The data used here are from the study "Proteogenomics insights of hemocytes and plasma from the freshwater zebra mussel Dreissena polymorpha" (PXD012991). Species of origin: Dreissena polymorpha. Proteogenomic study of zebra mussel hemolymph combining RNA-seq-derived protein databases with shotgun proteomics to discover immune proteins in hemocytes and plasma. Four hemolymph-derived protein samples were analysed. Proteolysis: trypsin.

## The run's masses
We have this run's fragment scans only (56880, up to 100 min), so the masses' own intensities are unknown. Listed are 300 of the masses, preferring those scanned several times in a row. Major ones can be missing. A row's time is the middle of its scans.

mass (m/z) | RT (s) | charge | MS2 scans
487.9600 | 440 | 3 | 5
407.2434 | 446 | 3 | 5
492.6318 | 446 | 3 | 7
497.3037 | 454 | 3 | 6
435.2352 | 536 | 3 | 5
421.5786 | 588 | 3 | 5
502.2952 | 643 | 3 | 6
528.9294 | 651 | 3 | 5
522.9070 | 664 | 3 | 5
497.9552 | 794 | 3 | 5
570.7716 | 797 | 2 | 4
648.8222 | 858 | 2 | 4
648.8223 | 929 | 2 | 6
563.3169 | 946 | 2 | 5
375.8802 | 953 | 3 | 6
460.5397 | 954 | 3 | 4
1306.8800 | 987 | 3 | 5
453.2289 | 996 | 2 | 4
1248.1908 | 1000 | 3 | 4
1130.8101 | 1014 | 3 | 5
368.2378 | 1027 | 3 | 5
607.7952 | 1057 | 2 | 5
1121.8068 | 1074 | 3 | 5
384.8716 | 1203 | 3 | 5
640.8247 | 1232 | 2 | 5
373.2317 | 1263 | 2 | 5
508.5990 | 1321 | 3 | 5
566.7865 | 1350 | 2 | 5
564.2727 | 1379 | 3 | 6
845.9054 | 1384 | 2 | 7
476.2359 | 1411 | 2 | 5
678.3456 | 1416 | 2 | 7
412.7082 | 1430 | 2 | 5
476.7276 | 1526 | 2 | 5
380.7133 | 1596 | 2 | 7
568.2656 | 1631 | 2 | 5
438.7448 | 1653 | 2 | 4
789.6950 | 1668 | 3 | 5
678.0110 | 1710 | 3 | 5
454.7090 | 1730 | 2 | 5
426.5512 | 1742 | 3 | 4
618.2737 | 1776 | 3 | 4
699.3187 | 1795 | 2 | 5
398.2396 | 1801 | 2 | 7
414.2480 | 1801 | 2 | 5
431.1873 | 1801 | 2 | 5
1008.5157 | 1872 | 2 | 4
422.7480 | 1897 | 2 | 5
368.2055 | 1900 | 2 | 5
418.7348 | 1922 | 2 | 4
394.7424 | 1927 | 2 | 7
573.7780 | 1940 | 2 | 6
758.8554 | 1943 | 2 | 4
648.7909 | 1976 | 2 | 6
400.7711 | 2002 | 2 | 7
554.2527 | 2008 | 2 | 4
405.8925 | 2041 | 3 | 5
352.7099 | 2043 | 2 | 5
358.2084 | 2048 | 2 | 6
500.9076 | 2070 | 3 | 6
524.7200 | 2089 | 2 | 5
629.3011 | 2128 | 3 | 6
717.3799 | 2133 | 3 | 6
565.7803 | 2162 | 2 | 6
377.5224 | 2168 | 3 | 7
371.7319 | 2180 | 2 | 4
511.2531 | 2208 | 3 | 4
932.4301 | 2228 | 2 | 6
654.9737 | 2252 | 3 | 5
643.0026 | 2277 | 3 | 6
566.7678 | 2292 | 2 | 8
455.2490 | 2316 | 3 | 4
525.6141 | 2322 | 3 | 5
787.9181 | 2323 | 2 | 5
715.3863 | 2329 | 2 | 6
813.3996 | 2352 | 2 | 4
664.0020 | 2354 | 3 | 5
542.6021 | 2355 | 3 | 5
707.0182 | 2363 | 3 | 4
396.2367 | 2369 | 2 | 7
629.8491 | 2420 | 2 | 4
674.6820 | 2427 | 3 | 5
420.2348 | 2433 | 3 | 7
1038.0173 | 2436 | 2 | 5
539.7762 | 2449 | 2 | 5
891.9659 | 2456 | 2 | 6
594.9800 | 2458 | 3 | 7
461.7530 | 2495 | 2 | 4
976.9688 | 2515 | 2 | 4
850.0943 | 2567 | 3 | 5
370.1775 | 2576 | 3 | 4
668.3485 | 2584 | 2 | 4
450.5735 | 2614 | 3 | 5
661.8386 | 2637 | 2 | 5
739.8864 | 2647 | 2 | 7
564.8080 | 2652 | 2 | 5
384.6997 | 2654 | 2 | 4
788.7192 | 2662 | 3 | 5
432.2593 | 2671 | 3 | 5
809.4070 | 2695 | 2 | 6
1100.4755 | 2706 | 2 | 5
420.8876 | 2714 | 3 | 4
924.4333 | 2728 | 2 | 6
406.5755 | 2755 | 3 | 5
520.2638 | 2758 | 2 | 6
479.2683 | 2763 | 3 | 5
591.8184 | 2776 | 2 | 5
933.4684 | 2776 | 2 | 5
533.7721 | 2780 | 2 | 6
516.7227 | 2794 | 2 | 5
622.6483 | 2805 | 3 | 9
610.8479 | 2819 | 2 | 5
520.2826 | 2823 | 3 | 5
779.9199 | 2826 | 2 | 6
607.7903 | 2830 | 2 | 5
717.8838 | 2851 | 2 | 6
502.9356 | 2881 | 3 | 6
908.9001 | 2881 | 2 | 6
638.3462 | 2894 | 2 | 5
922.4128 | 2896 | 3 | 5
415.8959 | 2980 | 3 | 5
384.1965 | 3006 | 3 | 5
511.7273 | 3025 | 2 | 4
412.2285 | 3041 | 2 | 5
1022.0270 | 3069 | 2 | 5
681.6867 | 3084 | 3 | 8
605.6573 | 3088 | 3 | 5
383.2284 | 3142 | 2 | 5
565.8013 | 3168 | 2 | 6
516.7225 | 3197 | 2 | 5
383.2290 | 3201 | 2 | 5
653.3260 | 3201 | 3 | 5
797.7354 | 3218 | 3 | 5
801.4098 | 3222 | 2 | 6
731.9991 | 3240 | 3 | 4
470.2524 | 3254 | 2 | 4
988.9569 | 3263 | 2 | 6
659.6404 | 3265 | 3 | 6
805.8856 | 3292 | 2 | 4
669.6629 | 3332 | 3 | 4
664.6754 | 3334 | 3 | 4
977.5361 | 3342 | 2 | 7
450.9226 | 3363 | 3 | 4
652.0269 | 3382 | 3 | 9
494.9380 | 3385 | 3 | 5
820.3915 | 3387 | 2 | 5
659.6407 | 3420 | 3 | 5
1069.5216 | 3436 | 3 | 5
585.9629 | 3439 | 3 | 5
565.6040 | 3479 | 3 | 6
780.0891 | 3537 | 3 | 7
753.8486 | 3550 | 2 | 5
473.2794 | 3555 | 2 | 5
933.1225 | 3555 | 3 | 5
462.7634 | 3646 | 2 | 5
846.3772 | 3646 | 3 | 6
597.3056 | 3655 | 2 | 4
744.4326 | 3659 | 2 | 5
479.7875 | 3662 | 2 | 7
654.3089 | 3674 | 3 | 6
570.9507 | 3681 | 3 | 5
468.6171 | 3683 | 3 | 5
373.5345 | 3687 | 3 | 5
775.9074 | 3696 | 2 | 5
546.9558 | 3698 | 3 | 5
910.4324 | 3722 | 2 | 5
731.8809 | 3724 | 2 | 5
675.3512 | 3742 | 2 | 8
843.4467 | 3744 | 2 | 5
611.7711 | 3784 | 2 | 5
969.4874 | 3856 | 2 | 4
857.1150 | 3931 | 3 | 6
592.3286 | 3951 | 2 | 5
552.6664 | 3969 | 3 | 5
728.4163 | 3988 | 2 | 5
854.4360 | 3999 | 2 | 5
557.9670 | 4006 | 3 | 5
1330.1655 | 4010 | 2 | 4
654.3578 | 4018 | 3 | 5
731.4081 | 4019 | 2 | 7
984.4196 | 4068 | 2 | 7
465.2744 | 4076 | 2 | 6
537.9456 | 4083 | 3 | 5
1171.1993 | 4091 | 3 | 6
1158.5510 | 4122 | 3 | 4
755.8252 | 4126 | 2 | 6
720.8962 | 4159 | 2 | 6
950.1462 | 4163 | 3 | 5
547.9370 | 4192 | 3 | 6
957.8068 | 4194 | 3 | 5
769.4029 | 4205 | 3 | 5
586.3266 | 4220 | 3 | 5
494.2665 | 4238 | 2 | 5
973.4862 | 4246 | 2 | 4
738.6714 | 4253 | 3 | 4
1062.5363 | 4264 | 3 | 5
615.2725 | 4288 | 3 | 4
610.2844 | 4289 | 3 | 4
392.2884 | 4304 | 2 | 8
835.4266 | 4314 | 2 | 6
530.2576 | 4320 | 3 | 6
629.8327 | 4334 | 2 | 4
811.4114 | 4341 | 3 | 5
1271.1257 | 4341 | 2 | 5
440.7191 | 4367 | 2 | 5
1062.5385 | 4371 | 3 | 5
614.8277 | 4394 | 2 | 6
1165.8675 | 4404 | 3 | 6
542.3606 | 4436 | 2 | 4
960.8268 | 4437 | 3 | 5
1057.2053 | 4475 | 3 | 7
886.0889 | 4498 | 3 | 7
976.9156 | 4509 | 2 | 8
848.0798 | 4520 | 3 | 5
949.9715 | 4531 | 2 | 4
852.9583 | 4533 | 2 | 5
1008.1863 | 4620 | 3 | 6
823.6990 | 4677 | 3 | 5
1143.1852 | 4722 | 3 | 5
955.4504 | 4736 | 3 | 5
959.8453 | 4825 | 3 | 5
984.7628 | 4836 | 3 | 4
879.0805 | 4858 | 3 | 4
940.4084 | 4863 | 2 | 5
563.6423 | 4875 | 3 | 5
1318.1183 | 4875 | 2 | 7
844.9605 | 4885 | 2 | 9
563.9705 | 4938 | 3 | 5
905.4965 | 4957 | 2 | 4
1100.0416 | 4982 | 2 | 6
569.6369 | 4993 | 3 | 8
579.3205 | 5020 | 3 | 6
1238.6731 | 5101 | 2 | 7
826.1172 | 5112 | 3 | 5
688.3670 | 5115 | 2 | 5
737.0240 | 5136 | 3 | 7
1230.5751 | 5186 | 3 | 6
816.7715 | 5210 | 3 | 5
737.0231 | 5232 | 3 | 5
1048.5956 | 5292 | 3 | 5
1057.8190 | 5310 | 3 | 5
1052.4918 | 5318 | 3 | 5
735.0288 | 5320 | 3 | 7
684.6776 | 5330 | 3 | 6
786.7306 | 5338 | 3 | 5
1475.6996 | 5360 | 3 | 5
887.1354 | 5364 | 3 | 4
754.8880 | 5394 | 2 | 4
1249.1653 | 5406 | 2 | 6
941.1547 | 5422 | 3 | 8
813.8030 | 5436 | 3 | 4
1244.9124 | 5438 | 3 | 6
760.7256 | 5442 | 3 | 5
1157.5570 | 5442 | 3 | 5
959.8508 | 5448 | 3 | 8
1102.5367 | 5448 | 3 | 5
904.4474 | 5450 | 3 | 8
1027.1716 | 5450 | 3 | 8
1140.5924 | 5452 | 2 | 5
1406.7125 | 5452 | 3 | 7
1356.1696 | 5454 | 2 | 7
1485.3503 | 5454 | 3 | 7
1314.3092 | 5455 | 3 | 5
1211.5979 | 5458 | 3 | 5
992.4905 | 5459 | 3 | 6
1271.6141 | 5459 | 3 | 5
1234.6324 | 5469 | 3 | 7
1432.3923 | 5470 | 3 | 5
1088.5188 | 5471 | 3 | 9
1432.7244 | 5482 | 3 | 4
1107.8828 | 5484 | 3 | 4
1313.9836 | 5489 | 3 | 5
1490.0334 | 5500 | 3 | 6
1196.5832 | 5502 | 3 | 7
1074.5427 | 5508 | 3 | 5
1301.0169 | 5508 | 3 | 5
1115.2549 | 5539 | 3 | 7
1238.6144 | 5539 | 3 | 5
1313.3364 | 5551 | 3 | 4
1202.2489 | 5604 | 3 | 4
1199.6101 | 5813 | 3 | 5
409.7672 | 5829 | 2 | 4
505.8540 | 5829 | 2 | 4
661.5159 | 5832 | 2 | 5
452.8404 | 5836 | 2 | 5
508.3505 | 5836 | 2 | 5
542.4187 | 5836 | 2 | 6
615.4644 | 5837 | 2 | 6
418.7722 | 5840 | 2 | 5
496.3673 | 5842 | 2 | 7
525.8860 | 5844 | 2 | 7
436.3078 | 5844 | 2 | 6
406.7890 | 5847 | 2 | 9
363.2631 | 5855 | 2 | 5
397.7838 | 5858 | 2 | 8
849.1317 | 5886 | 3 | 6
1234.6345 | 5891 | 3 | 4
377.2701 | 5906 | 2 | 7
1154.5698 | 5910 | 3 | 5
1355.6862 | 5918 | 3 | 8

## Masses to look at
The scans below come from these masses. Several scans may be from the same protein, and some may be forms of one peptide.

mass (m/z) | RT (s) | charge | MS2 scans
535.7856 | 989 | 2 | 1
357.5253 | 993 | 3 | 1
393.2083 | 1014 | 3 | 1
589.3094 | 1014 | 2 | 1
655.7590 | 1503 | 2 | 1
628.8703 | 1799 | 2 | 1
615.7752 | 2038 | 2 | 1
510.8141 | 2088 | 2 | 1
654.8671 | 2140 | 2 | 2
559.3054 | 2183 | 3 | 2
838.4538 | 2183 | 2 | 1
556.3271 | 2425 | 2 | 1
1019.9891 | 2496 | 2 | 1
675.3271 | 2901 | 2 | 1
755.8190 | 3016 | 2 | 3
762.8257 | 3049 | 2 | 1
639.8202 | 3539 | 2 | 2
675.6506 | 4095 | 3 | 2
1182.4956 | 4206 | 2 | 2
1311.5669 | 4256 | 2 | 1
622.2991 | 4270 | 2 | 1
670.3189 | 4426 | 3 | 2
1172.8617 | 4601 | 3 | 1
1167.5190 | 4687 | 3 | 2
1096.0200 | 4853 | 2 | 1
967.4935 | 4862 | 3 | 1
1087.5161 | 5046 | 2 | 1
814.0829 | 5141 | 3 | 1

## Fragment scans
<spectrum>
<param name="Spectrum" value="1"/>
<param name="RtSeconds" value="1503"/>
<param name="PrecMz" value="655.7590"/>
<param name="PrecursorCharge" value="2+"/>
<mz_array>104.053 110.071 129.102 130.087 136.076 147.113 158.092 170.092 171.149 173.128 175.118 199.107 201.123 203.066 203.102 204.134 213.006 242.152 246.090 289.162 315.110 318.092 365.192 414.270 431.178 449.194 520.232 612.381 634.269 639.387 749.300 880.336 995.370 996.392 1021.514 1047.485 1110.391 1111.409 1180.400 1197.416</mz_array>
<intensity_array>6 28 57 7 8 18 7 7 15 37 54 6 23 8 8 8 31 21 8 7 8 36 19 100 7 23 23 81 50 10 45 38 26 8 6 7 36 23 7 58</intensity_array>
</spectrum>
Putative peptide: ISDDMDNAC[Carbamidomethyl]NR
Reliability: 0.99
Protein: BAR domain-containing protein (DPMN_130623, A0A9D4H7X8)
Assignments:
104.053 → imm(M)
158.092 → y(1)-NH3
173.128 → a(2)
175.118 → y(1)
201.123 → b(2)
203.066 → int. SD
289.162 → y(2)
318.092 → int. SDD
431.178 → b(4)
449.194 → y(3)
520.232 → y(4)
634.269 → y(5)
749.300 → y(6)
880.336 → y(7)
995.370 → y(8)
1110.391 → y(9)
1180.400 → y(10)-NH3
1197.416 → y(10)

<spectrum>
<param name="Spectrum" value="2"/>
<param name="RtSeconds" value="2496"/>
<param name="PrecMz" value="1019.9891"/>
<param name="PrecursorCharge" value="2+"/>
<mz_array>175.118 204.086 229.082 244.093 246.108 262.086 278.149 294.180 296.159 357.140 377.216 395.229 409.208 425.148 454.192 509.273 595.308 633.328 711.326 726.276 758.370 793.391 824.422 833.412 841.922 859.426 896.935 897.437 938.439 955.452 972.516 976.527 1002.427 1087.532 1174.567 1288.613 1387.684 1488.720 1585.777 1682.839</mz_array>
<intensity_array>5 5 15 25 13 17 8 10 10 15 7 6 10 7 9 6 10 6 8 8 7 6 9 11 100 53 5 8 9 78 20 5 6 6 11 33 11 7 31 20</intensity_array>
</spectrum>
Putative peptide: [Acetyl]-ADQPPTVNSDIPENSKER
Reliability: 0.99
Protein: N-acetylgalactosamine kinase (DPMN_060696, A0A9D4C6E5)
Assignments:
175.118 → y(1)
229.082 → b(2)
244.093 → int. DQ
278.149 → int. PPT-H2O
296.159 → int. PPT
357.140 → b(3)
395.229 → int. PPTV
454.192 → b(4)
509.273 → int. PPTVN
633.328 → y(5)
793.391 → y(14)^2
833.412 → y(15)-NH3^2
841.922 → y(15)^2
859.426 → y(7)
896.935 → y(16)-H2O^2
897.437 → y(16)-NH3^2
972.516 → y(8)
1087.532 → y(9)
1174.567 → y(10)
1288.613 → y(11)
1387.684 → y(12)
1488.720 → y(13)
1585.777 → y(14)
1682.839 → y(15)

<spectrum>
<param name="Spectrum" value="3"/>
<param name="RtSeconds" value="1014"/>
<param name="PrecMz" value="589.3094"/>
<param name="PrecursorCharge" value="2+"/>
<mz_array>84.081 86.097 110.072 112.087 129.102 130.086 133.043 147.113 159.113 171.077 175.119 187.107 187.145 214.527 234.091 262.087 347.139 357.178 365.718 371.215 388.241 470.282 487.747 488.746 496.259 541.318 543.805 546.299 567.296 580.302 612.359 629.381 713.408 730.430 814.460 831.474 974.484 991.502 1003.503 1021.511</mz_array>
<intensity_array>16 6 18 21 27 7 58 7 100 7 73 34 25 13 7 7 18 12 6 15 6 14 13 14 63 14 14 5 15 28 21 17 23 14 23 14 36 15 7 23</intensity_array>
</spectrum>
Putative peptide: SVC[Carbamidomethyl]TTAAVGRR
Reliability: 0.99
Protein: Salivary lipocalin (DPMN_165829, A0A9D4IX11)
Assignments:
112.087 → imm(R-NH3)
133.043 → imm(C(cam))
159.113 → a(2)
175.119 → y(1)
187.107 → b(2)
234.091 → int. C[Carbamidomethyl]T-CO
262.087 → int. C[Carbamidomethyl]T
347.139 → b(3)
365.718 → y(7)^2
371.215 → y(3)-NH3
388.241 → y(3)
470.282 → y(4)-NH3
487.747 → y(9)-NH3^2
496.259 → y(9)^2
541.318 → y(5)-NH3
580.302 → prec-H2O^2
612.359 → y(6)-NH3
629.381 → y(6)
713.408 → y(7)-NH3
730.430 → y(7)
814.460 → y(8)-NH3
831.474 → y(8)
974.484 → y(9)-NH3
991.502 → y(9)
1003.503 → b(10)

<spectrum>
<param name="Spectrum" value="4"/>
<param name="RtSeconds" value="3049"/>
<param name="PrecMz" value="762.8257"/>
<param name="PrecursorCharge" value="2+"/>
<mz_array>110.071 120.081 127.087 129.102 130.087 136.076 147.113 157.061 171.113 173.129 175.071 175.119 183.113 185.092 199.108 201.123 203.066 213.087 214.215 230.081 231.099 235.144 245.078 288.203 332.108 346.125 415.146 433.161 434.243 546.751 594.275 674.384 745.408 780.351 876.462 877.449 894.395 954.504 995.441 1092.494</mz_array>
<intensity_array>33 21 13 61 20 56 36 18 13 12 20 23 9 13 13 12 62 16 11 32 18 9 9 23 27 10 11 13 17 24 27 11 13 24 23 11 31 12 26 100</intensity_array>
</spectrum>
Putative peptide: SDETPTNWC[Carbamidomethyl]C[Propionamide]LK
Reliability: 0.75
Lower-ranked matches: something else (confidence 0.25)
Protein: Coactosin-like protein (DPMN_170267, A0A9D4DYX7), if the peptide is right
Assignments:
129.102 → y(1)-H2O
130.087 → y(1)-NH3
147.113 → y(1)
171.113 → int. TP-CO
175.071 → a(2)
199.108 → int. TP
203.066 → b(2)
213.087 → int. ET-H2O
231.099 → int. ET
245.078 → int. DE
332.108 → b(3)
346.125 → int. DET
415.146 → b(4)-H2O
434.243 → y(3)
546.751 → y(8)^2
594.275 → y(4)
780.351 → y(5)
894.395 → y(6)
995.441 → y(7)
1092.494 → y(8)

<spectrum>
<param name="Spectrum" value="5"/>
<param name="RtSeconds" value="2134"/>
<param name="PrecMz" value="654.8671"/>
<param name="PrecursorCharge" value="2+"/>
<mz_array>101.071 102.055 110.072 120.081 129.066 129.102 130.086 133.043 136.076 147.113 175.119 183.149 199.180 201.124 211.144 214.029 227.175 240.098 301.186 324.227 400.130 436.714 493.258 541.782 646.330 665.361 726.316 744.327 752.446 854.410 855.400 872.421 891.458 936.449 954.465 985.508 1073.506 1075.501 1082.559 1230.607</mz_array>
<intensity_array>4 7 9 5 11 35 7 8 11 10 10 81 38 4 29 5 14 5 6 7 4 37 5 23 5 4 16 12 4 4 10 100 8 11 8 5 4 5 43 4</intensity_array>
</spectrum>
Putative peptide: LLPIPERNNDK
Reliability: 0.99
Protein: Salivary lipocalin (DPMN_165829, A0A9D4IX11)
Assignments:
102.055 → imm(E)
129.102 → y(1)-H2O
130.086 → y(1)-NH3
147.113 → y(1)
183.149 → int. LP-CO
199.180 → a(2)
211.144 → int. LP
227.175 → b(2)
324.227 → b(3)
436.714 → y(7)^2
493.258 → y(8)^2
541.782 → y(9)^2
646.330 → y(5)
726.316 → int. PERNND
854.410 → y(7)-H2O
855.400 → y(7)-NH3
872.421 → y(7)
985.508 → y(8)
1082.559 → y(9)

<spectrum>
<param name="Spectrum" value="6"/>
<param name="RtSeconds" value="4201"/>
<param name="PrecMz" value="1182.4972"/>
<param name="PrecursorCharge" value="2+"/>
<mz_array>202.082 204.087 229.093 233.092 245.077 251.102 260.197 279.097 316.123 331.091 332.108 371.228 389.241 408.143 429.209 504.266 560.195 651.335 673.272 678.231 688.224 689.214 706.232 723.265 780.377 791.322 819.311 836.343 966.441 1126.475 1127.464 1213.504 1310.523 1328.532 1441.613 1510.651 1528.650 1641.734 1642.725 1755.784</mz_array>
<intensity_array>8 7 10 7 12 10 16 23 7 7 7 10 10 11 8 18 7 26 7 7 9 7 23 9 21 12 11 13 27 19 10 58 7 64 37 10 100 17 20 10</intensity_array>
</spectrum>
Putative peptide: YDESNNLSLDSC[Carbamidomethyl]GEEFDELK
Reliability: 0.99
Protein: Coactosin-like protein (DPMN_170267, A0A9D4DYX7)
Assignments:
202.082 → int. SN
229.093 → int. NN
245.077 → int. DE
251.102 → a(2)
260.197 → y(2)
279.097 → b(2)
316.123 → int. SNN
332.108 → int. DES
371.228 → y(3)-H2O
389.241 → y(3)
408.143 → b(3)
429.209 → int. SNNL
504.266 → y(4)
651.335 → y(5)
706.232 → b(6)-NH3
723.265 → b(6)
780.377 → y(6)
819.311 → b(7)-NH3
836.343 → b(7)
966.441 → y(8)
1126.475 → y(9)
1213.504 → y(10)
1310.523 → y(11)-H2O
1328.532 → y(11)
1441.613 → y(12)
1510.651 → y(13)-H2O
1528.650 → y(13)
1641.734 → y(14)
1642.725 → y(14) M+1
1755.784 → y(15)

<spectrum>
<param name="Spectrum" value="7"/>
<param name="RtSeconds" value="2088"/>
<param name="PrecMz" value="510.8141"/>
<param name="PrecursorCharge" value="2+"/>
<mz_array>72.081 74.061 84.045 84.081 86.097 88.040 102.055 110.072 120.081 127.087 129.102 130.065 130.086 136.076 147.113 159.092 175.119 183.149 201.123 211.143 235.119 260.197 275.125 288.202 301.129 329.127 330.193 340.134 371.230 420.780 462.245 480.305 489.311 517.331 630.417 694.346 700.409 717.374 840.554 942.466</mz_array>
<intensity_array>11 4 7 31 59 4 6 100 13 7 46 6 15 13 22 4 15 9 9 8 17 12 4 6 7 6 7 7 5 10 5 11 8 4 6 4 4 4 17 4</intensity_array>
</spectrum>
Putative peptide: unidentified

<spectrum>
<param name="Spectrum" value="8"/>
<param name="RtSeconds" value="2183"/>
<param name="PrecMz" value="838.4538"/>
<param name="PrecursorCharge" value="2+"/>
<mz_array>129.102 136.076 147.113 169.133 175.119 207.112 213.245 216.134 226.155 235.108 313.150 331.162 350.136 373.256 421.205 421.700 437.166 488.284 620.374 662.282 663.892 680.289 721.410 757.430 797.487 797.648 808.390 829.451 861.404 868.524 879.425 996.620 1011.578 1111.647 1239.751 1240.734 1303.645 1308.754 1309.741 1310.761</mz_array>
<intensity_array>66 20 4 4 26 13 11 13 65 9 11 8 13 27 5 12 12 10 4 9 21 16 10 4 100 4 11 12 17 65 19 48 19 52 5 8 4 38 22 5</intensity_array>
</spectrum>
Putative peptide: YADSKDKAPVIDVVR
Reliability: 0.99
Protein: Large ribosomal subunit protein uL15 (DPMN_008500, A0A9D4RZA9)
Assignments:
136.076 → imm(Y)
175.119 → y(1)
207.112 → a(2)
216.134 → int. SK
235.108 → b(2)
313.150 → int. DSK-H2O
331.162 → int. DSK
350.136 → b(3)
373.256 → y(3)
437.166 → b(4)
488.284 → y(4)
620.374 → y(11)^2
662.282 → b(6)-H2O
663.892 → y(12)^2
680.289 → b(6)
721.410 → y(13)^2
797.487 → y(7)
808.390 → b(7)
829.451 → prec-H2O^2
861.404 → b(8)-H2O
868.524 → y(8)
879.425 → b(8)
996.620 → y(9)
1111.647 → y(10)
1239.751 → y(11)
1303.645 → b(12)
1308.754 → y(12)-H2O
1309.741 → y(12)-NH3

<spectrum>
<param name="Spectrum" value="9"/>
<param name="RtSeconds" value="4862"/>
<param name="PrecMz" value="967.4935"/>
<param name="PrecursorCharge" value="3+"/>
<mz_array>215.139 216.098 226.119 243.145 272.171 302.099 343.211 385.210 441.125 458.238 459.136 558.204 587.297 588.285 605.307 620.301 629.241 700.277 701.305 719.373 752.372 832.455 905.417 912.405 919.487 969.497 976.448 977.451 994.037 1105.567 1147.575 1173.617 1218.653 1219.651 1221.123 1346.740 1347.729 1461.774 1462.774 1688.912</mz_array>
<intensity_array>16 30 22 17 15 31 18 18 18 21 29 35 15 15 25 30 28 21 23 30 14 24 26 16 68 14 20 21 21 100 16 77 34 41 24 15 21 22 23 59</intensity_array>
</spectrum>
Putative peptide: TNNKFFC[Carbamidomethyl]PTVN[Deamidated]LDKLWSLVSEQTR at M+2
Reliability: 0.85
Lower-ranked matches: something else (confidence 0.15)
Protein: Large ribosomal subunit protein uL15 (DPMN_008500, A0A9D4RZA9)
Assignments:
216.098 → b(2)
243.145 → int. NK
458.238 → b(4)
587.297 → b(5)-H2O
588.285 → b(5)-NH3
605.307 → b(5)
620.301 → y(5)
719.373 → y(6)
752.372 → b(6)
832.455 → y(7)
912.405 → b(7)
919.487 → y(8)
994.037 → y(17)^2
1105.567 → y(9)
1147.575 → y(19)^2
1218.653 → y(10)
1219.651 → y(10) M+1
1221.123 → y(20)^2
1346.740 → y(11)
1461.774 → y(12)
1462.774 → y(12) M+1

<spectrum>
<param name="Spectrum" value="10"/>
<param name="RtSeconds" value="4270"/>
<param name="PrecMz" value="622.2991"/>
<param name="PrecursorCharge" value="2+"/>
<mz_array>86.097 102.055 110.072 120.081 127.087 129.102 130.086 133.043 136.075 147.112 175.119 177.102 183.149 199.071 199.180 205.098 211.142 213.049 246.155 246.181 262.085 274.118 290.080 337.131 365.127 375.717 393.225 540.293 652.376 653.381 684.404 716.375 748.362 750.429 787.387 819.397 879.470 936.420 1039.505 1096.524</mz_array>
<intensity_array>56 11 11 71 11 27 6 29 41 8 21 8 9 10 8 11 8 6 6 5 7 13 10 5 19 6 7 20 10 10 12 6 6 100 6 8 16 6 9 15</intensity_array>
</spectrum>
Putative peptide: FGC[Carbamidomethyl]EPIFFAR
Reliability: 0.99
Protein: N-acetylgalactosamine kinase (DPMN_060696, A0A9D4C6E5)
Assignments:
86.097 → imm(L/I)
102.055 → imm(E)
120.081 → imm(F)
133.043 → imm(C(cam))
175.119 → y(1)
177.102 → a(2)
183.149 → int. PI-CO
205.098 → b(2)
211.142 → int. PI
246.155 → y(2)
262.085 → int. C[Carbamidomethyl]E-CO
290.080 → int. C[Carbamidomethyl]E
337.131 → a(3)
365.127 → b(3)
375.717 → y(6)^2
393.225 → y(3)
540.293 → y(4)
653.381 → y(5)
750.429 → y(6)
879.470 → y(7)
1039.505 → y(8)
1096.524 → y(9)

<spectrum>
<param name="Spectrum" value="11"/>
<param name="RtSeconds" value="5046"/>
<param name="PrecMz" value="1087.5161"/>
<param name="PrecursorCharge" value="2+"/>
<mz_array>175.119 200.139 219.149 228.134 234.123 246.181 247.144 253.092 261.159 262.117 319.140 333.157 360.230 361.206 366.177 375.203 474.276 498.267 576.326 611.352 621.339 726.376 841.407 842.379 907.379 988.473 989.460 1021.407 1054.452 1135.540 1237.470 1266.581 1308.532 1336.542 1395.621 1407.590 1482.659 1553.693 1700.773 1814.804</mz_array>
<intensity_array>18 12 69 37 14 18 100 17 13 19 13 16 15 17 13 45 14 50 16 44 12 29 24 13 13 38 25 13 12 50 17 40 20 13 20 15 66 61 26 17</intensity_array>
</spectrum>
Putative peptide: VFLNFASEMFFDDLHDVK
Reliability: 0.99
Protein: Coactosin-like protein (DPMN_170267, A0A9D4DYX7)
Assignments:
200.139 → int. LN-CO
219.149 → a(2)
228.134 → int. LN
234.123 → int. NF-CO
246.181 → y(2)
247.144 → b(2)
253.092 → int. HD
261.159 → int. FL
262.117 → int. NF
333.157 → int. NFA
360.230 → b(3)
361.206 → y(3)
366.177 → int. DLH
375.203 → int. FLN
474.276 → b(4)
498.267 → y(4)
611.352 → y(5)
621.339 → b(5)
726.376 → y(6)
841.407 → y(7)
842.379 → y(14)-NH3^2
988.473 → y(8)
1135.540 → y(9)
1266.581 → y(10)
1395.621 → y(11)
1482.659 → y(12)
1553.693 → y(13)
1700.773 → y(14)
1814.804 → y(15)

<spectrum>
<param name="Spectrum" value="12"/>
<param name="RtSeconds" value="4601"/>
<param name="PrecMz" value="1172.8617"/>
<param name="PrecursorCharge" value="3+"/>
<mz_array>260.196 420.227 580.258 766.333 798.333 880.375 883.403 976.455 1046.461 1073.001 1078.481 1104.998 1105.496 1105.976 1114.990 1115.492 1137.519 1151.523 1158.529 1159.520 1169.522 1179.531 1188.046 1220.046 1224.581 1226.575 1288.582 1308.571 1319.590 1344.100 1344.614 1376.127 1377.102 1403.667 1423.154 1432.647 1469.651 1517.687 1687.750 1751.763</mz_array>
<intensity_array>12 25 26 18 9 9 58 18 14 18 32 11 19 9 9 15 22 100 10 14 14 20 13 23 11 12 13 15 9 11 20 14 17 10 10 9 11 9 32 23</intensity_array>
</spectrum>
Putative peptide: [Acetyl]-ANM[Oxidation]TDRDAIIEAYNDVRSDETPTNWC[Carbamidomethyl]C[Carbamidomethyl]LK
Reliability: 0.90
Protein: Coactosin-like protein (DPMN_170267, A0A9D4DYX7)
Assignments:
260.196 → y(2)
420.227 → y(3)
580.258 → y(4)
766.333 → y(5)
798.333 → b(7)-CH4SO
880.375 → y(6)
883.403 → y(14)^2
1046.461 → b(9)
1078.481 → y(8)
1104.998 → b(19)^2
1105.496 → b(19)^2 M+1
1105.976 → y(18)-H2O^2
1114.990 → y(18)^2
1115.492 → y(18)^2 M+1
1151.523 → prec-CH4SO^3
1169.522 → b(20)^2
1179.531 → y(9)
1220.046 → b(21)^2
1224.581 → b(11)-CH4SO
1288.582 → b(11)
1308.571 → y(10)
1319.590 → y(22)-NH3^2
1376.127 → b(24)^2
1377.102 → y(23)-NH3^2
1687.750 → b(15)-CH4SO
1751.763 → b(15)

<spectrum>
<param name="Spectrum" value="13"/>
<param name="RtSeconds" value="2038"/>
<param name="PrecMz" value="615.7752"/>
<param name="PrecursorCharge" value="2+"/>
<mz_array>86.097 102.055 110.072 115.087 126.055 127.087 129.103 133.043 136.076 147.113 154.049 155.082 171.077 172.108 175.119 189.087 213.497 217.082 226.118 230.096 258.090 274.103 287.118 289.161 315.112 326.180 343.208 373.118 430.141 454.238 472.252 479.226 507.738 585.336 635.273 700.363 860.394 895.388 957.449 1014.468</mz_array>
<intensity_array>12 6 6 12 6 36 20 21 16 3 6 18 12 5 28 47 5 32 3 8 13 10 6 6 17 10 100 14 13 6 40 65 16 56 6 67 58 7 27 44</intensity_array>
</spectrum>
Putative peptide: SEGPC[Carbamidomethyl]DLEPAR
Reliability: 0.99
Protein: Salivary lipocalin (DPMN_165829, A0A9D4IX11)
Assignments:
86.097 → imm(L/I)
102.055 → imm(E)
127.087 → int. GP-CO
133.043 → imm(C(cam))
155.082 → int. GP
175.119 → y(1)
189.087 → a(2)
217.082 → b(2)
230.096 → int. PC[Carbamidomethyl]-CO
258.090 → int. PC[Carbamidomethyl]
274.103 → b(3)
315.112 → int. GPC[Carbamidomethyl]
326.180 → y(3)-NH3
343.208 → y(3)
373.118 → int. PC[Carbamidomethyl]D
430.141 → int. GPC[Carbamidomethyl]D
454.238 → y(4)-H2O
472.252 → y(4)
479.226 → y(8)^2
507.738 → y(9)^2
585.336 → y(5)
700.363 → y(6)
860.394 → y(7)
957.449 → y(8)
1014.468 → y(9)

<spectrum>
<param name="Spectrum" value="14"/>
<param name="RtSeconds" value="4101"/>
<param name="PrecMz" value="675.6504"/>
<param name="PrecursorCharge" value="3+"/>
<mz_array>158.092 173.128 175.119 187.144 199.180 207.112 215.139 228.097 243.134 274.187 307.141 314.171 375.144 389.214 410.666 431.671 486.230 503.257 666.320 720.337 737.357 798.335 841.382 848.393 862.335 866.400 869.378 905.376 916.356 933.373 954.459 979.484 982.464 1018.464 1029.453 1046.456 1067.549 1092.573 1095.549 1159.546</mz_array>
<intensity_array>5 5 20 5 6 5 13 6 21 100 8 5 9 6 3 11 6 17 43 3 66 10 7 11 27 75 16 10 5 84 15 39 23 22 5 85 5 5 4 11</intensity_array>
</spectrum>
Putative peptide: [Acetyl]-ANM[Oxidation]TDRDAIIEAYNDVR
Reliability: 0.99
Protein: Coactosin-like protein (DPMN_170267, A0A9D4DYX7)
Assignments:
158.092 → y(1)-NH3
175.119 → y(1)
215.139 → int. IE-CO
228.097 → b(2)
243.134 → int. IE
274.187 → y(2)
314.171 → int. IEA
389.214 → y(3)
431.671 → b(7)^2
486.230 → y(4)-NH3
503.257 → y(4)
666.320 → y(5)
720.337 → y(6)-NH3
737.357 → y(6)
798.335 → b(7)-CH4SO
848.393 → y(7)-H2O
862.335 → b(7)
866.400 → y(7)
869.378 → b(8)-CH4SO
905.376 → a(8)
933.373 → b(8)
979.484 → y(8)
982.464 → b(9)-CH4SO
1018.464 → a(9)
1046.456 → b(9)
1092.573 → y(9)
1095.549 → b(10)-CH4SO
1159.546 → b(10)

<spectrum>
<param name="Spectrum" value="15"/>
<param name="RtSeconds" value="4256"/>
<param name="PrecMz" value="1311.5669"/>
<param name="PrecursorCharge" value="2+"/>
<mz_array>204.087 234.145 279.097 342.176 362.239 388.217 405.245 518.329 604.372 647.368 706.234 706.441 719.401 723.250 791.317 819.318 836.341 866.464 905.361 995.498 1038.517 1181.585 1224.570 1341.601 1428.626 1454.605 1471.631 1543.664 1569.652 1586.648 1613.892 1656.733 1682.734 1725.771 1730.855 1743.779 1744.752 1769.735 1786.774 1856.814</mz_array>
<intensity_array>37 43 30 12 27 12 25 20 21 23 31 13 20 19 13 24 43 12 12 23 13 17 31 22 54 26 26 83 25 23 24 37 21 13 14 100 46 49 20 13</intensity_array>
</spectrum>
Putative peptide: no confident match

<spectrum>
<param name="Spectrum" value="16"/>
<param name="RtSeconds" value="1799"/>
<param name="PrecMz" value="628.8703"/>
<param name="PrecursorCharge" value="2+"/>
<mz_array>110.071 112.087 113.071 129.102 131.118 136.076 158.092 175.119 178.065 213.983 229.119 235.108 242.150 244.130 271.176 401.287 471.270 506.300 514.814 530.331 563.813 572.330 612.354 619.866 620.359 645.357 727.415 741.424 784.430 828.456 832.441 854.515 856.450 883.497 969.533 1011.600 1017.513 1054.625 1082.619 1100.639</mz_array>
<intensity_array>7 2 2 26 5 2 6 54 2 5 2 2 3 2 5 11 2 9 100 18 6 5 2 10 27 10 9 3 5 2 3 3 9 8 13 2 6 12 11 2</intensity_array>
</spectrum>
Putative peptide: LDKVRDELIR
Reliability: 0.99
Protein: Coactosin-like protein (DPMN_170267, A0A9D4DYX7)
Assignments:
112.087 → imm(R-NH3)
158.092 → y(1)-NH3
175.119 → y(1)
229.119 → b(2)
244.130 → int. DK
271.176 → y(2)-NH3
401.287 → y(3)
506.300 → y(8)-NH3^2
514.814 → y(8)^2
530.331 → y(4)
563.813 → y(9)-NH3^2
572.330 → y(9)^2
619.866 → prec-H2O^2
620.359 → prec-NH3^2
645.357 → y(5)
727.415 → b(6)
784.430 → y(6)-NH3
828.456 → a(7)
856.450 → b(7)
883.497 → y(7)-NH3
969.533 → b(8)
1011.600 → y(8)-NH3
1054.625 → a(9)
1082.619 → b(9)

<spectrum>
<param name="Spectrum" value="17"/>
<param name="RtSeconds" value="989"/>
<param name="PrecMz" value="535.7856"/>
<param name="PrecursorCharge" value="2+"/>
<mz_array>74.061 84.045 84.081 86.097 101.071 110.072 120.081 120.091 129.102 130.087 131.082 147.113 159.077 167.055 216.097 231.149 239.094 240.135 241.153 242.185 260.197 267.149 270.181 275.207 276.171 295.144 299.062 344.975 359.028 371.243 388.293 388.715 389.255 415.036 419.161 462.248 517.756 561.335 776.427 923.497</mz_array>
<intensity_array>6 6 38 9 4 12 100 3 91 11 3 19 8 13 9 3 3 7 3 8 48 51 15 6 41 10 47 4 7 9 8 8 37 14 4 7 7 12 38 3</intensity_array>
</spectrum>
Putative peptide: FFSQSAQKK
Reliability: 0.98
Protein: Large ribosomal subunit protein uL15 (DPMN_008500, A0A9D4RZA9)
Assignments:
84.045 → imm(Q-NH3)
84.081 → imm(K-NH3)
101.071 → imm(Q)
120.081 → imm(F)
129.102 → y(1)-H2O
130.087 → y(1)-NH3
147.113 → y(1)
267.149 → a(2)
275.207 → y(2)
295.144 → b(2)
388.715 → y(7)^2
462.248 → y(8)^2
561.335 → y(5)
776.427 → y(7)
923.497 → y(8)

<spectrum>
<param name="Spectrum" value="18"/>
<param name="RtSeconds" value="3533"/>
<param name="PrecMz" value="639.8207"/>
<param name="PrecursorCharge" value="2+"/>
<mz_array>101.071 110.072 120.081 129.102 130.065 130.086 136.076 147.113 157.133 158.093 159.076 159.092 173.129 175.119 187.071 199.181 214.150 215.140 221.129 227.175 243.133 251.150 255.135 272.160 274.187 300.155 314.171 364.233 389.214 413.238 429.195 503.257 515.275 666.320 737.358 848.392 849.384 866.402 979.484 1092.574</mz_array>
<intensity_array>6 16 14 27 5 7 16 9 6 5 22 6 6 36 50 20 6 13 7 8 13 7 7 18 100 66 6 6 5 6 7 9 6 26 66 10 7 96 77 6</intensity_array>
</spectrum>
Against scan 14, this peptide measures about 746.30 Da lighter. Recurring here: scan 14's y(2), y(3), y(4), y(5), y(6), y(7), y(8) and y(9). Moved by the same mass: that scan's b(8) to 187.071 (b(2) here), b(9) to 300.155 (b(3) here), b(10) to 413.238 (b(4) here).
Putative peptide: DAIIEAYNDVR
Reliability: 0.99
Protein: Coactosin-like protein (DPMN_170267, A0A9D4DYX7)
Assignments:
136.076 → imm(Y)
158.093 → y(1)-NH3
159.076 → a(2)
175.119 → y(1)
187.071 → b(2)
199.181 → int. II-CO
215.140 → int. IE-CO
227.175 → int. II
243.133 → int. IE
272.160 → a(3)
274.187 → y(2)
300.155 → b(3)
314.171 → int. IEA
389.214 → y(3)
413.238 → b(4)
503.257 → y(4)
666.320 → y(5)
737.358 → y(6)
848.392 → y(7)-H2O
866.402 → y(7)
979.484 → y(8)
1092.574 → y(9)

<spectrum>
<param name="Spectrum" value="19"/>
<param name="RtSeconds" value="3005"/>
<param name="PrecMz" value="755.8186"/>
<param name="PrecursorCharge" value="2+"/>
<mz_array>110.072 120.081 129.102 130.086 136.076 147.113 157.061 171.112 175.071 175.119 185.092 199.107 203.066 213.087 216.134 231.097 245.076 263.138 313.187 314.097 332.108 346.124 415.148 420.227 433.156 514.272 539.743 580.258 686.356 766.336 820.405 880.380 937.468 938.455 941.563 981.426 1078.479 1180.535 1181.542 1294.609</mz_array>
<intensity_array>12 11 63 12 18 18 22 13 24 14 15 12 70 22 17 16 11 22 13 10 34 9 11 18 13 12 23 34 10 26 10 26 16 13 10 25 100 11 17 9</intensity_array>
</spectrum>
Against scan 12, the neutral mass is about 2005.94 Da lighter. The peaks in common include that scan's y(3), y(4), y(5), y(6) and y(8).
Putative peptide: SDETPTNWC[Carbamidomethyl]C[Carbamidomethyl]LK
Reliability: 0.99
Protein: Coactosin-like protein (DPMN_170267, A0A9D4DYX7)
Assignments:
129.102 → y(1)-H2O
130.086 → y(1)-NH3
147.113 → y(1)
171.112 → int. TP-CO
175.071 → a(2)
199.107 → int. TP
203.066 → b(2)
213.087 → int. ET-H2O
231.097 → int. ET
245.076 → int. DE
314.097 → b(3)-H2O
332.108 → b(3)
346.124 → int. DET
415.148 → b(4)-H2O
420.227 → y(3)
433.156 → b(4)
539.743 → y(8)^2
580.258 → y(4)
766.336 → y(5)
880.380 → y(6)
981.426 → y(7)
1078.479 → y(8)

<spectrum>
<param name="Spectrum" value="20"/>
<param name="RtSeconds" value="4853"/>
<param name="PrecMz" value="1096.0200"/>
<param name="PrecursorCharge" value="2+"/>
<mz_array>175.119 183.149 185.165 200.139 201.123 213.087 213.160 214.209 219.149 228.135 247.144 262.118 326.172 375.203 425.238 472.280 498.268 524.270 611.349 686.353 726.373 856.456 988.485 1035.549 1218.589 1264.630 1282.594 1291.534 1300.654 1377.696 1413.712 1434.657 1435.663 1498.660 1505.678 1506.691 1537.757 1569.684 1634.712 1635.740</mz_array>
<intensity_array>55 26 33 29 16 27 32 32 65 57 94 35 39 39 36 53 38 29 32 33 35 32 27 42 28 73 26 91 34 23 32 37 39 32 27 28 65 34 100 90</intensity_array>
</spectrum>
Putative peptide: VFLNFASEM[Oxidation]FFDDLHDVK at M+1
Reliability: 0.90
Protein: Coactosin-like protein (DPMN_170267, A0A9D4DYX7)
Assignments:
219.149 → a(2)
247.144 → b(2)
375.203 → int. FLN
498.268 → y(4)
611.349 → y(5)
726.373 → y(6)
988.485 → y(8)
1282.594 → y(10)
1434.657 → y(12)-CH4SO
1435.663 → y(12)-CH4SO M+1
1498.660 → y(12)
1569.684 → y(13)

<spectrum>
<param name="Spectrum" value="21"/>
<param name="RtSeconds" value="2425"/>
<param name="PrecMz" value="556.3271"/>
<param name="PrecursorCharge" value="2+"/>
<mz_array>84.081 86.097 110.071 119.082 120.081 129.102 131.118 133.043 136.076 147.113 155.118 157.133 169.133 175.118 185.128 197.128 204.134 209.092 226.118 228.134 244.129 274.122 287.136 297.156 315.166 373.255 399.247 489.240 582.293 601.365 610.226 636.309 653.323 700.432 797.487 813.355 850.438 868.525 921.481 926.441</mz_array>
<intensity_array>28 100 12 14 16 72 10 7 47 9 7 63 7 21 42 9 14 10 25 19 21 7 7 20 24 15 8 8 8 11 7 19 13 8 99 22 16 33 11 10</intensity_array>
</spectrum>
Against scan 8, this peptide measures about 564.25 Da lighter. Recurring here: scan 8's y(1), y(3), y(7) and y(8). Moved by the same mass: scan 8's b(7) to 244.129 (b(2) here), b(8) to 315.166 (b(3) here).
Putative peptide: DKAPVIDVVR
Reliability: 0.99
Protein: Large ribosomal subunit protein uL15 (DPMN_008500, A0A9D4RZA9)
Assignments:
84.081 → imm(K-NH3)
86.097 → imm(L/I)
169.133 → int. PV-CO
175.118 → y(1)
197.128 → int. PV
226.118 → b(2)-H2O
244.129 → b(2)
297.156 → b(3)-H2O
315.166 → b(3)
373.255 → y(3)
399.247 → y(7)^2
601.365 → y(5)
700.432 → y(6)
797.487 → y(7)
868.525 → y(8)

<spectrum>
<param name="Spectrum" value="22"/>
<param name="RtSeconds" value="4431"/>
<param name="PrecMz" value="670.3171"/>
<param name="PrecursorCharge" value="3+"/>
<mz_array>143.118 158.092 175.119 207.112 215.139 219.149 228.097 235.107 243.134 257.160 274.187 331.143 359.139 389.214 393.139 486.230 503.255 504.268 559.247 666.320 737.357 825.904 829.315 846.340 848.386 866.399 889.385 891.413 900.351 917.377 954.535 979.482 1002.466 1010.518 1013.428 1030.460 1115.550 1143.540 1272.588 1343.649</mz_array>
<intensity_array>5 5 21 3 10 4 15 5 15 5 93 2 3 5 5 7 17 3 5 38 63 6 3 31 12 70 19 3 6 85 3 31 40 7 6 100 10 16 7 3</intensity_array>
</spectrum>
Against scan 14, this peptide measures about 16.00 Da lighter. Shared peaks include that scan's y(1), y(2), y(3), y(4), y(5), y(6), y(7) and y(8). Shifted by that mass: scan 14's b(7) to 846.340, b(8) to 917.377, b(9) to 1030.460, b(10) to 1143.540.
Putative peptide: [Acetyl]-ANMTDRDAIIEAYNDVR
Reliability: 0.99
Protein: Coactosin-like protein (DPMN_170267, A0A9D4DYX7)
Assignments:
158.092 → y(1)-NH3
175.119 → y(1)
207.112 → int. AY-CO
215.139 → int. IE-CO
228.097 → b(2)
235.107 → int. AY
243.134 → int. IE
257.160 → y(2)-NH3
274.187 → y(2)
331.143 → a(3)
359.139 → b(3)
389.214 → y(3)
393.139 → int. YND
486.230 → y(4)-NH3
503.255 → y(4)
666.320 → y(5)
737.357 → y(6)
825.904 → y(14)^2
829.315 → b(7)-NH3
846.340 → b(7)
848.386 → y(7)-H2O
866.399 → y(7)
889.385 → a(8)
900.351 → b(8)-NH3
917.377 → b(8)
979.482 → y(8)
1002.466 → a(9)
1013.428 → b(9)-NH3
1030.460 → b(9)
1115.550 → a(10)
1143.540 → b(10)
1272.588 → b(11)

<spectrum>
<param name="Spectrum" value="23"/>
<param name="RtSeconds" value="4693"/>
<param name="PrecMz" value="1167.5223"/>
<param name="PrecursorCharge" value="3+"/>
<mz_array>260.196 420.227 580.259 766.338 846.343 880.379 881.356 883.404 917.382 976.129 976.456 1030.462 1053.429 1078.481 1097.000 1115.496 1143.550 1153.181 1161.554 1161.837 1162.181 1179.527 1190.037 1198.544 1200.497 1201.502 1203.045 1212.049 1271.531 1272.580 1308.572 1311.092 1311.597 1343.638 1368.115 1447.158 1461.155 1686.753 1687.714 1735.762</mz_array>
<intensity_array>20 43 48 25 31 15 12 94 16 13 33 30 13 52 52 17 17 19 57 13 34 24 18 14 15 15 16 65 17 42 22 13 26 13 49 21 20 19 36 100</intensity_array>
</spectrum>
Against scan 12, the neutral mass is about 16.02 Da lighter. Shared peaks include scan 12's y(3), y(4), y(5), y(6), y(8), y(9), y(10) and y(14)^2. Moved by the same mass, divided by the ion's charge: that scan's b(9) to 1030.462, b(11) to 1272.580, b(15) to 1735.762, b(19)^2 to 1097.000, b(21)^2 to 1212.049.
Putative peptide: [Acetyl]-ANMTDRDAIIEAYNDVRSDETPTNWC[Carbamidomethyl]C[Carbamidomethyl]LK
Reliability: 0.99
Protein: Coactosin-like protein (DPMN_170267, A0A9D4DYX7)
Assignments:
260.196 → y(2)
420.227 → y(3)
580.259 → y(4)
766.338 → y(5)
846.343 → b(7)
880.379 → y(6)
883.404 → y(14)^2
917.382 → b(8)
1030.462 → b(9)
1078.481 → y(8)
1097.000 → b(19)^2
1143.550 → b(10)
1161.837 → prec-NH3^3
1162.181 → prec-NH3^3 M+1
1179.527 → y(9)
1203.045 → b(21)-H2O^2
1212.049 → b(21)^2
1272.580 → b(11)
1308.572 → y(10)
1311.092 → b(23)^2
1311.597 → b(23)^2 M+1
1343.638 → b(12)
1368.115 → b(24)^2
1461.155 → b(25)^2
1735.762 → b(15)

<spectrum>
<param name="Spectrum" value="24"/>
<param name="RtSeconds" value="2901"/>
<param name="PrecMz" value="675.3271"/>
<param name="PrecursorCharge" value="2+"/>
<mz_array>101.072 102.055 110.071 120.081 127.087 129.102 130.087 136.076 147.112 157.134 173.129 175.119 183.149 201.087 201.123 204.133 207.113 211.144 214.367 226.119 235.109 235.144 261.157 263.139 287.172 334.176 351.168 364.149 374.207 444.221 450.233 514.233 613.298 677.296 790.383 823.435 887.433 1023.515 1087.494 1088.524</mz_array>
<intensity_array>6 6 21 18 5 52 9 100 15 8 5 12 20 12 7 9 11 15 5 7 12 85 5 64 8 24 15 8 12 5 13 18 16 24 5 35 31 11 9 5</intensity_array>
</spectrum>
Putative peptide: VYAEPIYYM[Oxidation]GK
Reliability: 0.99
Protein: Salivary lipocalin (DPMN_165829, A0A9D4IX11)
Assignments:
102.055 → imm(E)
129.102 → y(1)-H2O
130.087 → y(1)-NH3
136.076 → imm(Y)
147.112 → y(1)
183.149 → int. PI-CO
201.087 → int. AE
204.133 → y(2)
207.113 → int. YA-CO
211.144 → int. PI
235.109 → int. YA
235.144 → a(2)
263.139 → b(2)
287.172 → y(3)-CH4SO
334.176 → b(3)
351.168 → y(3)
364.149 → int. YAE
374.207 → int. PIY
444.221 → y(7)^2
450.233 → y(4)-CH4SO
514.233 → y(4)
613.298 → y(5)-CH4SO
677.296 → y(5)
790.383 → y(6)
823.435 → y(7)-CH4SO
887.433 → y(7)
1023.515 → y(9)-CH4SO

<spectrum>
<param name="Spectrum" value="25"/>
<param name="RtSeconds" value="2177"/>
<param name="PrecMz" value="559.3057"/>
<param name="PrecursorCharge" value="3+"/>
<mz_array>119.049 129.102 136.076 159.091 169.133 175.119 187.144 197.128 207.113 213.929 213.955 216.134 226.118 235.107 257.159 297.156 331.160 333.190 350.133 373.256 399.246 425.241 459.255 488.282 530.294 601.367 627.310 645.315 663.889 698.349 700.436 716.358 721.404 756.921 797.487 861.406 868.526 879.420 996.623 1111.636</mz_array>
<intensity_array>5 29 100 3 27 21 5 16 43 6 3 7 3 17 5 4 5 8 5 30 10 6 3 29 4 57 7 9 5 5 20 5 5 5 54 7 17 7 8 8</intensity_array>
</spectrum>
The same neutral mass as scan 8, at another charge and at about the same time. Recurring here: that scan's y(3), y(4), y(7), y(8), y(9), y(10), y(12)^2 and y(13)^2.
Putative peptide: YADSKDKAPVIDVVR
Reliability: 0.99
Protein: Large ribosomal subunit protein uL15 (DPMN_008500, A0A9D4RZA9)
Assignments:
136.076 → imm(Y)
169.133 → int. PV-CO
175.119 → y(1)
197.128 → int. PV
207.113 → a(2)
216.134 → int. SK
235.107 → b(2)
257.159 → y(2)-NH3
331.160 → int. DSK
350.133 → b(3)
373.256 → y(3)
399.246 → y(7)^2
425.241 → int. PVID
459.255 → int. SKDK
488.282 → y(4)
601.367 → y(5)
663.889 → y(12)^2
700.436 → y(6)
721.404 → y(13)^2
756.921 → y(14)^2
797.487 → y(7)
861.406 → b(8)-H2O
868.526 → y(8)
879.420 → b(8)
996.623 → y(9)
1111.636 → y(10)

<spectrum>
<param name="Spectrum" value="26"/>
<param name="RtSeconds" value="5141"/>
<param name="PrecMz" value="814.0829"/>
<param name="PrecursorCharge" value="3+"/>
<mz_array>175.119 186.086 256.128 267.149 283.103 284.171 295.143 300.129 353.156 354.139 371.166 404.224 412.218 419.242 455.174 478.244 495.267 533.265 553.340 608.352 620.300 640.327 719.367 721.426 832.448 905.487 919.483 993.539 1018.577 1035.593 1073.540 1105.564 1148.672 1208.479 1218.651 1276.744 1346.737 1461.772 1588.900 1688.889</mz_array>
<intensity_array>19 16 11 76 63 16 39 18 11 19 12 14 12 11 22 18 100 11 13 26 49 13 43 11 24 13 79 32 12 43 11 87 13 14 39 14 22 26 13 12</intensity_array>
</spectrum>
Putative peptide: FFC[Carbamidomethyl]PTVNLDKLWSLVSEQTR
Reliability: 0.99
Protein: Large ribosomal subunit protein uL15 (DPMN_008500, A0A9D4RZA9)
Assignments:
175.119 → y(1)
267.149 → a(2)
295.143 → b(2)
404.224 → y(3)
412.218 → int. PTVN
455.174 → b(3)
533.265 → y(4)
620.300 → y(5)
640.327 → int. PTVNLD
719.367 → y(6)
832.448 → y(7)
919.483 → y(8)
993.539 → y(17)^2
1073.540 → y(18)^2
1105.564 → y(9)
1218.651 → y(10)
1346.737 → y(11)
1461.772 → y(12)
1688.889 → y(14)

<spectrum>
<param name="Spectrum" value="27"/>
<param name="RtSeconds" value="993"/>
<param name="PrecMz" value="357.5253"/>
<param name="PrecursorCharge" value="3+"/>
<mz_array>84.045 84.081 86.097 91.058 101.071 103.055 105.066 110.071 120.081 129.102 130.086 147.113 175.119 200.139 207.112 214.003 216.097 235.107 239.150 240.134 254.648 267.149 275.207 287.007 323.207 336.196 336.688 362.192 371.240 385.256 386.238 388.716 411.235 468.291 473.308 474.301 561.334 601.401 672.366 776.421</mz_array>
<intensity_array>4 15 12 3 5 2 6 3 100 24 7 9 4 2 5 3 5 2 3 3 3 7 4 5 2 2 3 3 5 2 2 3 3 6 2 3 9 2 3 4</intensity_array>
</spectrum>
The same neutral mass as scan 17, at another charge and at about the same time. The peaks in common include scan 17's y(1), y(2), y(5), y(7) and y(7)^2.
Putative peptide: FFSQSAQKK
Reliability: 0.99
Protein: Large ribosomal subunit protein uL15 (DPMN_008500, A0A9D4RZA9)
Assignments:
84.045 → imm(Q-NH3)
84.081 → imm(K-NH3)
101.071 → imm(Q)
120.081 → imm(F)
129.102 → y(1)-H2O
130.086 → y(1)-NH3
147.113 → y(1)
207.112 → int. FS-CO
216.097 → int. SQ
235.107 → int. FS
267.149 → a(2)
275.207 → y(2)
336.196 → y(6)-H2O^2
336.688 → y(6)-NH3^2
385.256 → y(3)-H2O
386.238 → y(3)-NH3
388.716 → y(7)^2
474.301 → y(4)
561.334 → y(5)
672.366 → y(6)-NH3
776.421 → y(7)

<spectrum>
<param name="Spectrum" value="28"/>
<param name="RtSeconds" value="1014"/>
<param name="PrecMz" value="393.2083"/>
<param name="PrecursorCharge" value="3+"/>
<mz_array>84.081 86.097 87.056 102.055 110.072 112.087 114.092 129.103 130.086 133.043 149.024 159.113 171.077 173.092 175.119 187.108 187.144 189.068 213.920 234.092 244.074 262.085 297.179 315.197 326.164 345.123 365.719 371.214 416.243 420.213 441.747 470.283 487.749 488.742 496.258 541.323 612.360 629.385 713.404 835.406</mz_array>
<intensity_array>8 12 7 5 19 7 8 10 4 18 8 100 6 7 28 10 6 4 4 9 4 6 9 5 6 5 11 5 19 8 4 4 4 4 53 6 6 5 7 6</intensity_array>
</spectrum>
Same neutral mass as scan 3, at another charge and at about the same time. Shared peaks include scan 3's b(2), y(1), y(6), y(7)^2 and y(9)^2.
Putative peptide: SVC[Carbamidomethyl]TTAAVGRR
Reliability: 0.99
Protein: Salivary lipocalin (DPMN_165829, A0A9D4IX11)
Assignments:
112.087 → imm(R-NH3)
133.043 → imm(C(cam))
159.113 → a(2)
173.092 → int. TA
175.119 → y(1)
187.108 → b(2)
234.092 → int. C[Carbamidomethyl]T-CO
244.074 → int. C[Carbamidomethyl]T-H2O
262.085 → int. C[Carbamidomethyl]T
315.197 → y(6)^2
365.719 → y(7)^2
371.214 → y(3)-NH3
416.243 → y(8)^2
470.283 → y(4)-NH3
487.749 → y(9)-NH3^2
496.258 → y(9)^2
541.323 → y(5)-NH3
612.360 → y(6)-NH3
629.385 → y(6)
713.404 → y(7)-NH3

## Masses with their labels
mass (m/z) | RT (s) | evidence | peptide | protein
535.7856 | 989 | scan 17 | FFSQSAQKK | Large ribosomal subunit protein uL15 (A0A9D4RZA9)
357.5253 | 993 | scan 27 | FFSQSAQKK | Large ribosomal subunit protein uL15 (A0A9D4RZA9)
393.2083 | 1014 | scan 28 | SVC[Carbamidomethyl]TTAAVGRR | Salivary lipocalin (A0A9D4IX11)
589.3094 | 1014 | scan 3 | SVC[Carbamidomethyl]TTAAVGRR | Salivary lipocalin (A0A9D4IX11)
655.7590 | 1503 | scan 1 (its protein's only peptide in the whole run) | ISDDMDNAC[Carbamidomethyl]NR | BAR domain-containing protein (A0A9D4H7X8) (rests on one peptide)
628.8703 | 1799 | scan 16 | LDKVRDELIR | Coactosin-like protein (A0A9D4DYX7)
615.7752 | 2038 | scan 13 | SEGPC[Carbamidomethyl]DLEPAR | Salivary lipocalin (A0A9D4IX11)
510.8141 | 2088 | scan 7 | unassigned | -
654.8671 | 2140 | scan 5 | LLPIPERNNDK | Salivary lipocalin (A0A9D4IX11)
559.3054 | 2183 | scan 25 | YADSKDKAPVIDVVR | Large ribosomal subunit protein uL15 (A0A9D4RZA9)
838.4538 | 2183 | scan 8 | YADSKDKAPVIDVVR | Large ribosomal subunit protein uL15 (A0A9D4RZA9)
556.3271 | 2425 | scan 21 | DKAPVIDVVR | Large ribosomal subunit protein uL15 (A0A9D4RZA9)
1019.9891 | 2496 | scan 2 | [Acetyl]-ADQPPTVNSDIPENSKER | N-acetylgalactosamine kinase (A0A9D4C6E5)
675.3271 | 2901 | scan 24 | VYAEPIYYM[Oxidation]GK | Salivary lipocalin (A0A9D4IX11)
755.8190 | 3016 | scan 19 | SDETPTNWC[Carbamidomethyl]C[Carbamidomethyl]LK | Coactosin-like protein (A0A9D4DYX7)
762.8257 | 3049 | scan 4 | SDETPTNWC[Carbamidomethyl]C[Propionamide]LK (uncertain) | Coactosin-like protein (A0A9D4DYX7), if the peptide is right
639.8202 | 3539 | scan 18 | DAIIEAYNDVR | Coactosin-like protein (A0A9D4DYX7)
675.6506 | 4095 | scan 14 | [Acetyl]-ANM[Oxidation]TDRDAIIEAYNDVR | Coactosin-like protein (A0A9D4DYX7)
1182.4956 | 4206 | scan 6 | YDESNNLSLDSC[Carbamidomethyl]GEEFDELK | Coactosin-like protein (A0A9D4DYX7)
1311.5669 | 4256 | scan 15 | unassigned | -
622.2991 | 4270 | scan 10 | FGC[Carbamidomethyl]EPIFFAR | N-acetylgalactosamine kinase (A0A9D4C6E5)
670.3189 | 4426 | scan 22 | [Acetyl]-ANMTDRDAIIEAYNDVR | Coactosin-like protein (A0A9D4DYX7)
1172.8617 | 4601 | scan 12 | [Acetyl]-ANM[Oxidation]TDRDAIIEAYNDVRSDETPTNWC[Carbamidomethyl]C[Carbamidomethyl]LK | Coactosin-like protein (A0A9D4DYX7)
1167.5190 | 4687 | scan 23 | [Acetyl]-ANMTDRDAIIEAYNDVRSDETPTNWC[Carbamidomethyl]C[Carbamidomethyl]LK | Coactosin-like protein (A0A9D4DYX7)
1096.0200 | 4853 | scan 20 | VFLNFASEM[Oxidation]FFDDLHDVK at M+1 | Coactosin-like protein (A0A9D4DYX7)
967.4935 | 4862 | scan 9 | TNNKFFC[Carbamidomethyl]PTVN[Deamidated]LDKLWSLVSEQTR at M+2 | Large ribosomal subunit protein uL15 (A0A9D4RZA9)
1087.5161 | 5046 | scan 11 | VFLNFASEMFFDDLHDVK | Coactosin-like protein (A0A9D4DYX7)
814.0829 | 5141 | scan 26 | FFC[Carbamidomethyl]PTVNLDKLWSLVSEQTR | Large ribosomal subunit protein uL15 (A0A9D4RZA9)

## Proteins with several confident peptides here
- Scans 2 and 10: 2 peptides of N-acetylgalactosamine kinase (DPMN_060696, A0A9D4C6E5). These scans cover residues 2-19 and 31-40 of its 457 residues.
- Scans 3, 5, 13, 24 and 28: 4 peptides of Salivary lipocalin (DPMN_165829, A0A9D4IX11). These scans cover residues 19-29, 99-120 and 125-135 of its 152 residues.
- Scans 6, 11, 12, 14, 16, 18, 19, 20, 22 and 23: 7 peptides of Coactosin-like protein (DPMN_170267, A0A9D4DYX7). These scans cover residues 2-50 and 105-132 of its 143 residues. Scan 4 may belong here too.
- Scans 8, 9, 17, 21, 25, 26 and 27: 5 peptides of Large ribosomal subunit protein uL15 (DPMN_008500, A0A9D4RZA9). These scans cover residues 64-87, 90-104 and 127-135 of its 147 residues.